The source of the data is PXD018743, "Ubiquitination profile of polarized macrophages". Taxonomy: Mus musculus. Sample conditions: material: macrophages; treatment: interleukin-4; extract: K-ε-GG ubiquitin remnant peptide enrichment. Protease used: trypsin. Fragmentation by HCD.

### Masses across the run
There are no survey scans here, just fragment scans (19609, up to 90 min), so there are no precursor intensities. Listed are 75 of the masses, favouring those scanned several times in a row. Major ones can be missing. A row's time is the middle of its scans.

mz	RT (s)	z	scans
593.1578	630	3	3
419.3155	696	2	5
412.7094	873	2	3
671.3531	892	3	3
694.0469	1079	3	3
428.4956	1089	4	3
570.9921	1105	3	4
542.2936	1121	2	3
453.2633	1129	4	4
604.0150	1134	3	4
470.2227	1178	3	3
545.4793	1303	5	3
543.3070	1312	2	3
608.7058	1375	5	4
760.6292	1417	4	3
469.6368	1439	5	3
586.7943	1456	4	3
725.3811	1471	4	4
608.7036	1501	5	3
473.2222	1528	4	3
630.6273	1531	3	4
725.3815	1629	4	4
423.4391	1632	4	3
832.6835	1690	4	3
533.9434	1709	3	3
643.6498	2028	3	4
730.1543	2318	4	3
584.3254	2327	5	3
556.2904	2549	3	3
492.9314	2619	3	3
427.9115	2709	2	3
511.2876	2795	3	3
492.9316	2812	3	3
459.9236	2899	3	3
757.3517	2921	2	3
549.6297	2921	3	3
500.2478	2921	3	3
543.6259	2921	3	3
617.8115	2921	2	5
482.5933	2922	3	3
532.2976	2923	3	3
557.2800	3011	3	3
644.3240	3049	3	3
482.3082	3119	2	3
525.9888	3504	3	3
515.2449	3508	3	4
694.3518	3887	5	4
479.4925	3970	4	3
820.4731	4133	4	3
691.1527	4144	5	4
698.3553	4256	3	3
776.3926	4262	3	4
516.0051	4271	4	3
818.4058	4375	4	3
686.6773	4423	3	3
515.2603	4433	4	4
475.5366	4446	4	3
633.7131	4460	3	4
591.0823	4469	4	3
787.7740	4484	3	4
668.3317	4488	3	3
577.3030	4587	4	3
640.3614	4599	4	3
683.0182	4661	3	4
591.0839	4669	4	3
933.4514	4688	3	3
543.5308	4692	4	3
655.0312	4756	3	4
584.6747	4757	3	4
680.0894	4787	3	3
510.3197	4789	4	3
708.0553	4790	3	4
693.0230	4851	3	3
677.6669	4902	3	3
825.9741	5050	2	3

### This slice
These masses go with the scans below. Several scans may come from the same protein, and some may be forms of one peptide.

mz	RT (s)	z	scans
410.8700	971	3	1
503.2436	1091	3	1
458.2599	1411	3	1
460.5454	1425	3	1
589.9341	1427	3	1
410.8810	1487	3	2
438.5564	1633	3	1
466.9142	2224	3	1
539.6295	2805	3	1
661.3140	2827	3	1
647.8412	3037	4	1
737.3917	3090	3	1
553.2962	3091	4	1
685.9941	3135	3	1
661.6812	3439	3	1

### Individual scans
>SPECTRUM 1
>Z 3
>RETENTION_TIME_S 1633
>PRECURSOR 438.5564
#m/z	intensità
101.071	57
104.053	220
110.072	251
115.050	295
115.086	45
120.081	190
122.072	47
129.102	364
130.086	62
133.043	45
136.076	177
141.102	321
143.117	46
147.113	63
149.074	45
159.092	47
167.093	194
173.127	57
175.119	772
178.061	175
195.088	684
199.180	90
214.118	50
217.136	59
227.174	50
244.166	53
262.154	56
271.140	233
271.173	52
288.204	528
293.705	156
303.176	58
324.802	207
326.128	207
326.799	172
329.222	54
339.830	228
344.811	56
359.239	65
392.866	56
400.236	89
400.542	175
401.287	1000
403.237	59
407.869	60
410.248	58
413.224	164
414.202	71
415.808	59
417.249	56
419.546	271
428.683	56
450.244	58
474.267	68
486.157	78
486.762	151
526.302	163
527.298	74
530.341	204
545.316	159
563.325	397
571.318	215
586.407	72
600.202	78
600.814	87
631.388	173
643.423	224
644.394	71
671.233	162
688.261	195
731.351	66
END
Marked peaks:
- y1 +R, 175.12
- y2 +L, 288.20
- y3 +L, 401.29
- y4 +K(gg), 643.42
- y9^3+, 419.55
- b2 +GH, 195.09
- b3 +M, 326.13
- b4 +C(cam), 486.16
- b5 +N, 600.20
- b6 +A, 671.23
- y2-NH3, 271.17
- a2, 167.09
- imm(M), 104.05
- imm(H), 110.07
- imm(C(cam)), 133.04
Proposed sequence: GHMC(cam)NAK(gg)LLR 99%
Source protein: Gamma-tubulin complex component 3 (Tubgcp3, P58854)

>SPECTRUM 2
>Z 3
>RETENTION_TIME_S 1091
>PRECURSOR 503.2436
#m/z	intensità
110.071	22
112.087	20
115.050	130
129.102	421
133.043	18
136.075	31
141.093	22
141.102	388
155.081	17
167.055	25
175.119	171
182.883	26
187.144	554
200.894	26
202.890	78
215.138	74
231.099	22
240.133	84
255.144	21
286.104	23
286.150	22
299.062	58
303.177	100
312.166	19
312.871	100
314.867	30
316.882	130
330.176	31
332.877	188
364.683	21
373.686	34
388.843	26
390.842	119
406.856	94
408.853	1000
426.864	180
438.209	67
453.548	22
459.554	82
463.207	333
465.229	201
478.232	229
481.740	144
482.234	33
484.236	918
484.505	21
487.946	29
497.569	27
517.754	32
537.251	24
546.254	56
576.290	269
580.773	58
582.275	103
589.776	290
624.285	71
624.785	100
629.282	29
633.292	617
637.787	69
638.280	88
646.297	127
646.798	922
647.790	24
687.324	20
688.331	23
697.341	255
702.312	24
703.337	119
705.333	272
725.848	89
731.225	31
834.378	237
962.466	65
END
Marked peaks:
- y1 +R, 175.12
- y2 +Q, 303.18
- y3 +C(cam), 463.21
- y4 +L, 576.29
- y5 +E, 705.33
- y6 +E, 834.38
- y7 +K, 962.47
- y7^2+, 481.74
- y9^2+ +SE, 589.78
- y10^2+ +S, 633.29
- b2 +K(gg)S, 330.18
- b4 +SE, 546.25
- y2-NH3, 286.15
- y5-H2O, 687.32
- y8-H2O^2+, 537.25
- y9-H2O^2+, 580.77
- y10-H2O^2+, 624.29
- y10-NH3^2+, 624.79
- b2-H2O, 312.17
- precursor-NH3^3+, 497.57
- imm(R-NH3), 112.09
- imm(C(cam)), 133.04
Proposed sequence: K(gg)SSEKEELC(cam)QR 99%
Source protein: Intersectin-2 (Itsn2, Q9Z0R6)

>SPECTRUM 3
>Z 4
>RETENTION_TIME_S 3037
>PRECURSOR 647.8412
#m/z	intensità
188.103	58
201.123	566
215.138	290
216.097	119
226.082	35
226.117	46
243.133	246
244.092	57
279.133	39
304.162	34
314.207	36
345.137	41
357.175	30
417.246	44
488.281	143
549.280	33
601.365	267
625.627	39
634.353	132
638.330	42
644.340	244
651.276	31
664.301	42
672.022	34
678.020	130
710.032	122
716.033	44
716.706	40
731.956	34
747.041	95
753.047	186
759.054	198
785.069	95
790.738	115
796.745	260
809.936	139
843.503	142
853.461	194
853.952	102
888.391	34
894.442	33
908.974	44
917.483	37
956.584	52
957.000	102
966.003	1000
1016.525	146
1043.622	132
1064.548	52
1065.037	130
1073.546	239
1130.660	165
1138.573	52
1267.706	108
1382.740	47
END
Marked peaks:
- y2 +ER, 304.16
- y3 +L, 417.25
- y4 +A, 488.28
- y5 +L, 601.37
- y6 +K(gg), 843.50
- y7 +L, 956.58
- y8 +S, 1043.62
- y9 +S, 1130.66
- y10 +H, 1267.71
- y10^2+, 634.35
- y11 +D, 1382.74
- y13^2+ +HV, 809.94
- y14^2+ +S, 853.46
- y15^2+ +Q, 917.48
- y16^2+ +P, 966.00
- y16^3+, 644.34
- y17^2+ +T, 1016.53
- y17^3+, 678.02
- y18^2+ +N, 1073.55
- y18^3+, 716.03
- y19^3+ +E, 759.05
- y20^3+ +L, 796.75
- b2 +SI, 201.12
- b3 +L, 314.21
- y15-NH3^2+, 908.97
- y16-H2O^2+, 957.00
- y18-H2O^2+, 1064.55
- y18-NH3^2+, 1065.04
- internal NT-CO, 188.10
- internal LE-CO, 215.14
- internal NT, 216.10
- internal EN-H2O, 226.08
- internal PQ, 226.12
- internal LE, 243.13
- internal EN, 244.09
- internal ENT, 345.14
- internal LEN, 357.18
- internal PQSHV, 549.28
- internal PQSHVD, 664.30
Proposed sequence: SILENTPQSHVDHSSLK(gg)LALER 99%
Source protein: Intersectin-2 (Itsn2, Q9Z0R6)

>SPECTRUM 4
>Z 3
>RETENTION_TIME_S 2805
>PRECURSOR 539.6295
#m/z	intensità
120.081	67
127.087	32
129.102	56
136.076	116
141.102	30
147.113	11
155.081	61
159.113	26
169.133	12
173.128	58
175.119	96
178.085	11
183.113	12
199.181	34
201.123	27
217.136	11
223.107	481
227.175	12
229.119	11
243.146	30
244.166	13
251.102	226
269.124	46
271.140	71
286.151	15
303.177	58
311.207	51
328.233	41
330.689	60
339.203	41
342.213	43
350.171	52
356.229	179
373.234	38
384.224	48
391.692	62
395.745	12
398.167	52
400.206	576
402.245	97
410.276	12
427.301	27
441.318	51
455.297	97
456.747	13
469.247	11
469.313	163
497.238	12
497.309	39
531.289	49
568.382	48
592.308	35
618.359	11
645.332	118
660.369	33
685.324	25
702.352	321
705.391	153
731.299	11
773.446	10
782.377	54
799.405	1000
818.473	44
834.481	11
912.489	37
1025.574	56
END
Marked peaks:
- y1 +R, 175.12
- y2 +Q, 303.18
- y3 +V, 402.25
- y4 +E, 531.29
- y5 +N, 645.33
- y6 +G, 702.35
- y7 +P, 799.41
- y7^2+, 400.21
- y8 +I, 912.49
- y8^2+, 456.75
- y9 +L, 1025.57
- b2 +SY, 251.10
- b3 +V, 350.17
- b4 +K(gg), 592.31
- b5 +L, 705.39
- b6 +I, 818.47
- y2-NH3, 286.15
- y6-NH3, 685.32
- y7-NH3, 782.38
- y7-NH3^2+, 391.69
- a2, 223.11
- internal PG-CO, 127.09
- internal PG, 155.08
- internal LI-CO, 199.18
- internal EV-CO, 201.12
- internal LI, 227.18
- internal EV, 229.12
- internal PGN, 269.12
- internal K(gg)L-CO, 328.23
- internal VK(gg), 342.21
- internal K(gg)L, 356.23
- internal PGNE, 398.17
- internal VK(gg)L, 455.30
- internal K(gg)LI, 469.31
- internal PGNEV, 497.24
- internal VK(gg)LI, 568.38
- internal YVK(gg)L, 618.36
- imm(Y), 136.08
Proposed sequence: SYVK(gg)LIPGNEVQR 99%
Source protein: Intersectin-2 (Itsn2, Q9Z0R6)

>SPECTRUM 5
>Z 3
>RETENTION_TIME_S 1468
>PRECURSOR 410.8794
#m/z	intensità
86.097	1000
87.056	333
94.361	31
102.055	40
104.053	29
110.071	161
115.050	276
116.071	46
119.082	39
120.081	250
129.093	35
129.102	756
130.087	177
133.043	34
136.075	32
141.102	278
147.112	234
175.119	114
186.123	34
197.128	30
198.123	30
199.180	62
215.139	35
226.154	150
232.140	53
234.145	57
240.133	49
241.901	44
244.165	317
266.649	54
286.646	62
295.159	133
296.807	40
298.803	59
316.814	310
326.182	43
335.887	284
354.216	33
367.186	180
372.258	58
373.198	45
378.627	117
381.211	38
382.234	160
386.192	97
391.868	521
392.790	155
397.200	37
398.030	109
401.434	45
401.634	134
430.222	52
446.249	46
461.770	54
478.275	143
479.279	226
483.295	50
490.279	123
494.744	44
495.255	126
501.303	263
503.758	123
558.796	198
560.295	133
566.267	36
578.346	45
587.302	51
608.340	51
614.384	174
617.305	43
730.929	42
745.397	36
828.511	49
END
Marked peaks:
- y1 +K, 147.11
- y2 +S, 234.15
- y3 +F, 381.21
- y4 +N, 495.26
- y5 +L, 608.34
- y6 +H, 745.40
- y6^2+, 373.20
- y7^2+ +N, 430.22
- y8^2+ +E, 494.74
- y1-H2O, 129.10
- y1-NH3, 130.09
- imm(L/I), 86.10
- imm(N), 87.06
- imm(E), 102.06
- imm(H), 110.07
- imm(F), 120.08
Proposed sequence: K(gg)ENHLNFSK 99%
Source protein: Intersectin-2 (Itsn2, Q9Z0R6)

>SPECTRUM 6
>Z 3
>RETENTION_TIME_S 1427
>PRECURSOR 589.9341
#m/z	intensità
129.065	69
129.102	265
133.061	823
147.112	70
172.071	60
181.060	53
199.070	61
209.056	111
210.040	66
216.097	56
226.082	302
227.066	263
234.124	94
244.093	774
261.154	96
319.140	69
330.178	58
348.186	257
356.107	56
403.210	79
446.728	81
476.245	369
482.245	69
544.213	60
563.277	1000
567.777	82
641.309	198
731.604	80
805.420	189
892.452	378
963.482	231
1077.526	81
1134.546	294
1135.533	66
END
Marked peaks:
- y1 +K, 147.11
- y2 +N, 261.15
- y3 +S, 348.19
- y5 +GA, 476.25
- y6 +S, 563.28
- y7 +K(gg), 805.42
- y7^2+, 403.21
- y8 +S, 892.45
- y8^2+, 446.73
- y9 +A, 963.48
- y9^2+, 482.25
- y10 +N, 1077.53
- y11 +G, 1134.55
- y11^2+, 567.78
- y12^2+ +F, 641.31
- b2 +DQ, 244.09
- y1-H2O, 129.10
- y3-H2O, 330.18
- b2-H2O, 226.08
- b2-NH3, 227.07
- b3-NH3, 356.11
- a2, 216.10
- internal GA, 129.07
- internal GN, 172.07
- internal NFG, 319.14
Proposed sequence: DQENFGNASK(gg)SGASNK 99%
Source protein: Intersectin-2 (Itsn2, Q9Z0R6)

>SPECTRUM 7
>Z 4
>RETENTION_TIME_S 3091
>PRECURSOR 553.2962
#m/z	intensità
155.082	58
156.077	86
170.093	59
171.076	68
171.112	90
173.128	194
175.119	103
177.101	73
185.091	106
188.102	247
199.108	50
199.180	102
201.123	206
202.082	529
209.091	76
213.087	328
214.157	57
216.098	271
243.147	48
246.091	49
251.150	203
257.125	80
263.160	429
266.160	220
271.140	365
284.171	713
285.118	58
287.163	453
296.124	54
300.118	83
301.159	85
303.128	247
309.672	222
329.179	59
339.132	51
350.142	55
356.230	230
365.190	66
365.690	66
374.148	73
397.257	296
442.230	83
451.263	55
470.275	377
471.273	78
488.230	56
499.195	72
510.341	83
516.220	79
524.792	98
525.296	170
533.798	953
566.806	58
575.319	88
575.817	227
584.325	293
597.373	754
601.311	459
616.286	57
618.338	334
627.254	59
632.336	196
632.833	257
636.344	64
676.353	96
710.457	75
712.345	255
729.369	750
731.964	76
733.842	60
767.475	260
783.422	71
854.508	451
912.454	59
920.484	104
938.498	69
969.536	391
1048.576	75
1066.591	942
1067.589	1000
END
Marked peaks:
- y2 +HK, 284.17
- y3 +L, 397.26
- y4 +L, 510.34
- y5 +S, 597.37
- y6 +I, 710.46
- y7 +G, 767.48
- y8 +S, 854.51
- y9 +D, 969.54
- y10 +P, 1066.59
- y10^2+, 533.80
- y11^2+ +T, 584.33
- b2 +IK(gg), 356.23
- b3 +N, 470.28
- b4 +M, 601.31
- b4^2+, 301.16
- b5 +Q, 729.37
- b5^2+, 365.19
- y2-H2O, 266.16
- y10-H2O, 1048.58
- y10-H2O^2+, 524.79
- y11-H2O^2+, 575.32
- y12-H2O^2+, 632.34
- y12-NH3^2+, 632.83
- y13-NH3^2+, 676.35
- b5-NH3, 712.35
- b7-NH3, 912.45
- internal GI, 171.11
- internal LS-CO, 173.13
- internal PD-CO, 185.09
- internal NT-CO, 188.10
- internal TP, 199.11
- internal LS, 201.12
- internal SN, 202.08
- internal PD, 213.09
- internal NT, 216.10
- internal NM, 246.09
- internal LH, 251.15
- internal SNT-H2O, 285.12
- internal PDS, 300.12
- internal SNT, 303.13
- internal NMQ, 374.15
- internal SLLH, 451.26
- internal K(gg)NM, 488.23
- internal K(gg)NMQ, 616.29
- y10 isotope, 1067.59
Proposed sequence: IK(gg)NMQLSNTPDSGISLLHK 99%
Source protein: Intersectin-2 (Itsn2, Q9Z0R6)

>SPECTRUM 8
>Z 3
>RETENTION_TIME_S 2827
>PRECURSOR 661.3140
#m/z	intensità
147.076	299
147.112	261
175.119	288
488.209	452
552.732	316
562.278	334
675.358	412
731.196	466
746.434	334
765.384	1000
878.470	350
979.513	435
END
Marked peaks:
- y1 +R, 175.12
- y7, 765.38
- y8 +I, 878.47
- y9 +T, 979.51
- b9^2+, 552.73
Proposed sequence: KFM(ox)ADC(cam)PHTIGVEFGTR 90%
Source protein: Ras-related protein Rab-14 (Rab14, Q91V41)

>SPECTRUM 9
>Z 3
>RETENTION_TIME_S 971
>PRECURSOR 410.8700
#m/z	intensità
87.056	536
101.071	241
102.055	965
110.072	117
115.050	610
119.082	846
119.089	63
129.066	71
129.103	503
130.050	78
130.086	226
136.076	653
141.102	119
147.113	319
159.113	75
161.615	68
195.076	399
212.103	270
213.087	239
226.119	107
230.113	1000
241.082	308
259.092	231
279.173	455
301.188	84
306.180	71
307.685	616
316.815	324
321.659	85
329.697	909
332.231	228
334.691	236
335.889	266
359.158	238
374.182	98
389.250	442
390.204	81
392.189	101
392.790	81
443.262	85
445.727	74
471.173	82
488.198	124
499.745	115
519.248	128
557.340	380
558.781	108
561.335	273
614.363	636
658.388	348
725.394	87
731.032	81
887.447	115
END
Marked peaks:
- y1 +K, 147.11
- y2 +K(gg), 389.25
- y4 +PQ, 614.36
- y4^2+, 307.69
- b2 +TQ, 230.11
- b3 +E, 359.16
- b4 +E, 488.20
- y1-H2O, 129.10
- y1-NH3, 130.09
- y5-H2O, 725.39
- b2-H2O, 212.10
- b2-NH3, 213.09
- b4-NH3, 471.17
- imm(Q), 101.07
- imm(E), 102.06
Proposed sequence: TQEEEPQK(gg)K 99%
Source protein: Intersectin-2 (Itsn2, Q9Z0R6)

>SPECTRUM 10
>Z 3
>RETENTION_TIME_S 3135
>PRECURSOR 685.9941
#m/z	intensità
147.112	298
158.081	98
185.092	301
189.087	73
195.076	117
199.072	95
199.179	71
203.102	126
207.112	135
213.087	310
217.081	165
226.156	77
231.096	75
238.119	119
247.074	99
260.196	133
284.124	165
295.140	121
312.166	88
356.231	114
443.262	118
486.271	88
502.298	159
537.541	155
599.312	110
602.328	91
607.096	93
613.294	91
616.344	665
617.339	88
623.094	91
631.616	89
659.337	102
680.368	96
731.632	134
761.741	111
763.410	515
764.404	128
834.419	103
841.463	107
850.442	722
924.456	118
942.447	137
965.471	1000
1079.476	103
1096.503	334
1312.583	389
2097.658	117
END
Marked peaks:
- y1 +K, 147.11
- y2 +L, 260.20
- y4 +NQ, 502.30
- y5 +N, 616.34
- y6 +F, 763.41
- y7 +S, 850.44
- y8 +D, 965.47
- y9 +M, 1096.50
- y11 +SE, 1312.58
- y13^2+ +K(gg)L, 834.42
- b2 +ET, 231.10
- y5-NH3, 599.31
- y9-NH3, 1079.48
- b2-H2O, 213.09
- b3-H2O, 284.12
- b5-H2O, 613.29
- b8-H2O, 942.45
- a2, 203.10
- internal SE-CO, 189.09
- internal SE-H2O, 199.07
- internal SE, 217.08
- internal MD, 247.07
- internal K(gg)L, 356.23
- internal SK(gg)L, 443.26
Proposed sequence: ETASK(gg)LSEMDSFNNQLK 99%
Source protein: Intersectin-2 (Itsn2, Q9Z0R6)

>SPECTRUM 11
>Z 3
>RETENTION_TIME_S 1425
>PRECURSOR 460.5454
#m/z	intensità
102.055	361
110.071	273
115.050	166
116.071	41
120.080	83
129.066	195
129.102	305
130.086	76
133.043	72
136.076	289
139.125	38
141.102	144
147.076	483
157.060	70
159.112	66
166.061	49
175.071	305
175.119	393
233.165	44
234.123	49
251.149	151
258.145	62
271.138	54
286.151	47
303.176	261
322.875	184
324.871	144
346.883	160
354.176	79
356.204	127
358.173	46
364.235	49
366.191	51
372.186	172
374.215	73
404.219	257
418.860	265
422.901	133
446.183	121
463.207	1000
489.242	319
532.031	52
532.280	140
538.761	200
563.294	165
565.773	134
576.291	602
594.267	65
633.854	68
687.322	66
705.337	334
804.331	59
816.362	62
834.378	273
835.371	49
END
Against scan 2, the neutral mass is about 128.09 Da lighter. The peaks in common include that scan's y1, y2, y3, y4, y5 and y6.
Marked peaks:
- y1 +R, 175.12
- y2 +Q, 303.18
- y3 +C(cam), 463.21
- y4 +L, 576.29
- y5 +E, 705.34
- y6 +E, 834.38
- y7^2+ +K(gg), 538.76
- b2 +SS, 175.07
- b6, 804.33
- y2-NH3, 286.15
- y3-NH3, 446.18
- y5-H2O, 687.32
- y6-H2O, 816.36
- b2-H2O, 157.06
- a2, 147.08
- internal EK(gg)-H2O, 354.18
- internal EK(gg), 372.19
- imm(E), 102.06
- imm(C(cam)), 133.04
Proposed sequence: SSEK(gg)EELC(cam)QR 99%
Source protein: Intersectin-2 (Itsn2, Q9Z0R6)

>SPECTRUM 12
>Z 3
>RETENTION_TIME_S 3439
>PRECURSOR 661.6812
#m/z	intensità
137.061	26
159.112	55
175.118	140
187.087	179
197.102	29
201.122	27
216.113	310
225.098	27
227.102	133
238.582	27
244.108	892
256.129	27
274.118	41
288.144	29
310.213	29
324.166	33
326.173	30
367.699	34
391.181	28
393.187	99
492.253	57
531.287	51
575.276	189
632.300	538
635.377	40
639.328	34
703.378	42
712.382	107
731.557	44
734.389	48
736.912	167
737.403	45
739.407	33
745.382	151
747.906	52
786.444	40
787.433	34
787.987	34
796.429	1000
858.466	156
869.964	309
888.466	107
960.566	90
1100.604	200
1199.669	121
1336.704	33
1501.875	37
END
Marked peaks:
- y1 +R, 175.12
- y5, 575.28
- y5^2+, 288.14
- y6 +G, 632.30
- y7 +L, 745.38
- y8 +L, 858.47
- y9 +K(gg), 1100.60
- y10 +V, 1199.67
- y12^2+ +SH, 712.38
- y13^2+ +A, 747.91
- y14^3+ +P, 531.29
- y15^2+ +F, 869.96
- b2 +GW, 244.11
- b3 +F, 391.18
- b14^2+, 796.43
- y12-H2O^2+, 703.38
- y14-H2O^2+, 787.43
- a2, 216.11
- internal SH-CO, 197.10
- internal SH, 225.10
- internal PAS, 256.13
- internal SHV, 324.17
- internal PASH, 393.19
- internal PASHV, 492.25
- internal PASHVK(gg), 734.39
Proposed sequence: GWFPASHVK(gg)LLGPSSER with an M+1 precursor 99%
Source protein: Intersectin-2 (Itsn2, Q9Z0R6)

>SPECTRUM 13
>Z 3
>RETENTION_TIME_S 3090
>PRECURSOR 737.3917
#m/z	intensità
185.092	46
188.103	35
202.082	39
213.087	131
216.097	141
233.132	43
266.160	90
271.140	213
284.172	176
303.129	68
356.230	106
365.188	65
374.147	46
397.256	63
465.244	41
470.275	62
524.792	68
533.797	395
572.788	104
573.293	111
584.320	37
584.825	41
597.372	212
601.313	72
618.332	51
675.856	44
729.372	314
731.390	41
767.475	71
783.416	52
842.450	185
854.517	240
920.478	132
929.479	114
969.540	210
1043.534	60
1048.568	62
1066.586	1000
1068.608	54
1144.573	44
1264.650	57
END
The same neutral mass as scan 7, in a different charge state and at about the same time. The peaks in common include that scan's y3, y5, y7, y8, y9, y10, y10^2+ and y11^2+.
Marked peaks:
- y2 +HK, 284.17
- y3 +L, 397.26
- y5 +SL, 597.37
- y7 +GI, 767.48
- y8 +S, 854.52
- y9 +D, 969.54
- y10 +P, 1066.59
- y10^2+, 533.80
- y11^2+ +T, 584.32
- b2 +IK(gg), 356.23
- b3 +N, 470.28
- b4 +M, 601.31
- b5 +Q, 729.37
- b5^2+, 365.19
- b6 +L, 842.45
- b7 +S, 929.48
- b7^2+, 465.24
- b8 +N, 1043.53
- b9 +T, 1144.57
- b9^2+, 572.79
- y2-H2O, 266.16
- y10-H2O, 1048.57
- y10-H2O^2+, 524.79
- y12-NH3, 1264.65
- y13-H2O^2+, 675.86
- precursor-H2O^3+, 731.39
- internal PD-CO, 185.09
- internal NT-CO, 188.10
- internal SN, 202.08
- internal PD, 213.09
- internal NT, 216.10
- internal SNT, 303.13
- internal NMQ, 374.15
- b9^2+ isotope, 573.29
- y11^2+ isotope, 584.83
Proposed sequence: IK(gg)NMQLSNTPDSGISLLHK 99%
Source protein: Intersectin-2 (Itsn2, Q9Z0R6)

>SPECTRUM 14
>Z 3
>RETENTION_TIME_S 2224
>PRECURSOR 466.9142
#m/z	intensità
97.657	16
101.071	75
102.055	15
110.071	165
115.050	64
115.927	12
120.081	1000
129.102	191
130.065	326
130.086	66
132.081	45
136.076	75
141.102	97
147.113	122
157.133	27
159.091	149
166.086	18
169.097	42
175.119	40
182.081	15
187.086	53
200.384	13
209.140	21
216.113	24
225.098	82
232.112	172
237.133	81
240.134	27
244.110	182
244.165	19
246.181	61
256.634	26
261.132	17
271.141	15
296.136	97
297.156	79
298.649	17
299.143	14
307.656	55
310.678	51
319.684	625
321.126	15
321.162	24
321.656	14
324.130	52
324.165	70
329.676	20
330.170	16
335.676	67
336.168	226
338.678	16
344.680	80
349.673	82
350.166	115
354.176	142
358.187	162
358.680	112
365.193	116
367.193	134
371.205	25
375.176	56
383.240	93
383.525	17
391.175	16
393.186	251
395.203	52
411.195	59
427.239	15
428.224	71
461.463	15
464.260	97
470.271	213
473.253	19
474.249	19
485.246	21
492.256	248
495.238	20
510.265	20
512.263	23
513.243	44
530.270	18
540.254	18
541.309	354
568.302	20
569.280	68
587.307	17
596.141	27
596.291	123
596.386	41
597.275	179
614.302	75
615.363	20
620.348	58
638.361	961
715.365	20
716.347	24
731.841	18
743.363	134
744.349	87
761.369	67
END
Marked peaks:
- y1 +K, 147.11
- y2 +V, 246.18
- y3 +H, 383.24
- y4 +S, 470.27
- y5 +A, 541.31
- y6 +P, 638.36
- y6^2+, 319.68
- b2 +QK(gg), 371.21
- b3 +G, 428.22
- b4 +W, 614.30
- b4^2+, 307.66
- b5 +F, 761.37
- y1-H2O, 129.10
- y1-NH3, 130.09
- y6-H2O, 620.35
- y6-H2O^2+, 310.68
- b2-NH3, 354.18
- b3-NH3, 411.20
- b4-H2O, 596.29
- b4-NH3, 597.28
- b4-H2O^2+, 298.65
- b4-NH3^2+, 299.14
- b5-H2O, 743.36
- b5-NH3, 744.35
- a1, 101.07
- internal PA-CO, 141.10
- internal PA, 169.10
- internal HV-CO, 209.14
- internal GW-CO, 216.11
- internal SH, 225.10
- internal HV, 237.13
- internal GW, 244.11
- internal ASH, 296.14
- internal SHV, 324.17
- internal GWF, 391.18
- internal PASH, 393.19
- internal ASHV, 395.20
- internal PASHV, 492.26
- imm(H), 110.07
- imm(F), 120.08
- imm(W), 159.09
Proposed sequence: QK(gg)GWFPASHVK 99%
Source protein: Intersectin-2 (Itsn2, Q9Z0R6)

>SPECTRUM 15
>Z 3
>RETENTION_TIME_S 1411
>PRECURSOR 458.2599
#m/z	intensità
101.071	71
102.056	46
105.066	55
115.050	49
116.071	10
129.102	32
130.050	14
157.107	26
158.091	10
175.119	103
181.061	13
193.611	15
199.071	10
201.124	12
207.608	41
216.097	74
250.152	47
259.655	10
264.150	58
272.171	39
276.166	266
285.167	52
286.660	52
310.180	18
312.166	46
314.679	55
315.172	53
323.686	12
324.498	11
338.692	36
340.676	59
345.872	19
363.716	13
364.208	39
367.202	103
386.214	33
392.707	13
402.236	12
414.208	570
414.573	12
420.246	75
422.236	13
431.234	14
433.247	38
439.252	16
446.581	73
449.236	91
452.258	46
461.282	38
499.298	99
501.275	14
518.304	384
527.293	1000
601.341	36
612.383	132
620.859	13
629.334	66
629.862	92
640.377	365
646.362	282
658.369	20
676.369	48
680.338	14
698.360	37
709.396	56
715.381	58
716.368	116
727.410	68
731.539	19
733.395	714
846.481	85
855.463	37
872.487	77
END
Marked peaks:
- y1 +R, 175.12
- y2 +T, 276.17
- y3 +K(gg), 518.30
- y3^2+, 259.66
- y4 +Q, 646.36
- y4^2+, 323.69
- y5 +S, 733.40
- y5^2+, 367.20
- y6 +L, 846.48
- b2 +RQ, 285.17
- b3 +E, 414.21
- b3^2+, 207.61
- b4 +L, 527.29
- b4^2+, 264.15
- b5 +L, 640.38
- b6 +S, 727.41
- b6^2+, 364.21
- b7 +Q, 855.46
- y1-H2O, 157.11
- y1-NH3, 158.09
- y3-NH3, 501.28
- y4-NH3, 629.33
- y4-H2O^2+, 314.68
- y4-NH3^2+, 315.17
- y5-H2O, 715.38
- y5-NH3, 716.37
- b6-H2O, 709.40
- a3, 386.21
- a4, 499.30
- a5, 612.38
- precursor-H2O^3+, 452.26
- internal LS, 201.12
- internal SQ, 216.10
- imm(Q), 101.07
- imm(E), 102.06
Proposed sequence: RQELLSQK(gg)TR 99%
Source protein: Intersectin-2 (Itsn2, Q9Z0R6)

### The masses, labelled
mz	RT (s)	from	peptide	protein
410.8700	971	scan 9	TQEEEPQK(gg)K	Itsn2
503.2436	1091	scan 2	K(gg)SSEKEELC(cam)QR	Itsn2
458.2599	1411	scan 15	RQELLSQK(gg)TR	Itsn2
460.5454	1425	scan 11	SSEK(gg)EELC(cam)QR	Itsn2
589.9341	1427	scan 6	DQENFGNASK(gg)SGASNK	Itsn2
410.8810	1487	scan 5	K(gg)ENHLNFSK	Itsn2
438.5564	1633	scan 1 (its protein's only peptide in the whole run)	GHMC(cam)NAK(gg)LLR	Tubgcp3 (rests on one peptide)
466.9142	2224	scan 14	QK(gg)GWFPASHVK	Itsn2
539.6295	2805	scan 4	SYVK(gg)LIPGNEVQR	Itsn2
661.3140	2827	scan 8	KFM(ox)ADC(cam)PHTIGVEFGTR	Rab14
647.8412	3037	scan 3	SILENTPQSHVDHSSLK(gg)LALER	Itsn2
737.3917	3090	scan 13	IK(gg)NMQLSNTPDSGISLLHK	Itsn2
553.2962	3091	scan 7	IK(gg)NMQLSNTPDSGISLLHK	Itsn2
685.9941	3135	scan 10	ETASK(gg)LSEMDSFNNQLK	Itsn2
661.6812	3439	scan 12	GWFPASHVK(gg)LLGPSSER with an M+1 precursor	Itsn2

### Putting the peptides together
- Scans 2, 3, 4, 5, 6, 7, 9, 10, 11, 12, 13, 14 and 15: 12 peptides of Intersectin-2 (Itsn2, Q9Z0R6). These scans cover residues 351-359, 468-477, 566-595, 606-622, 867-875, 903-915, 999-1014, 1064-1082 and 1325-1346 of its 1659 residues.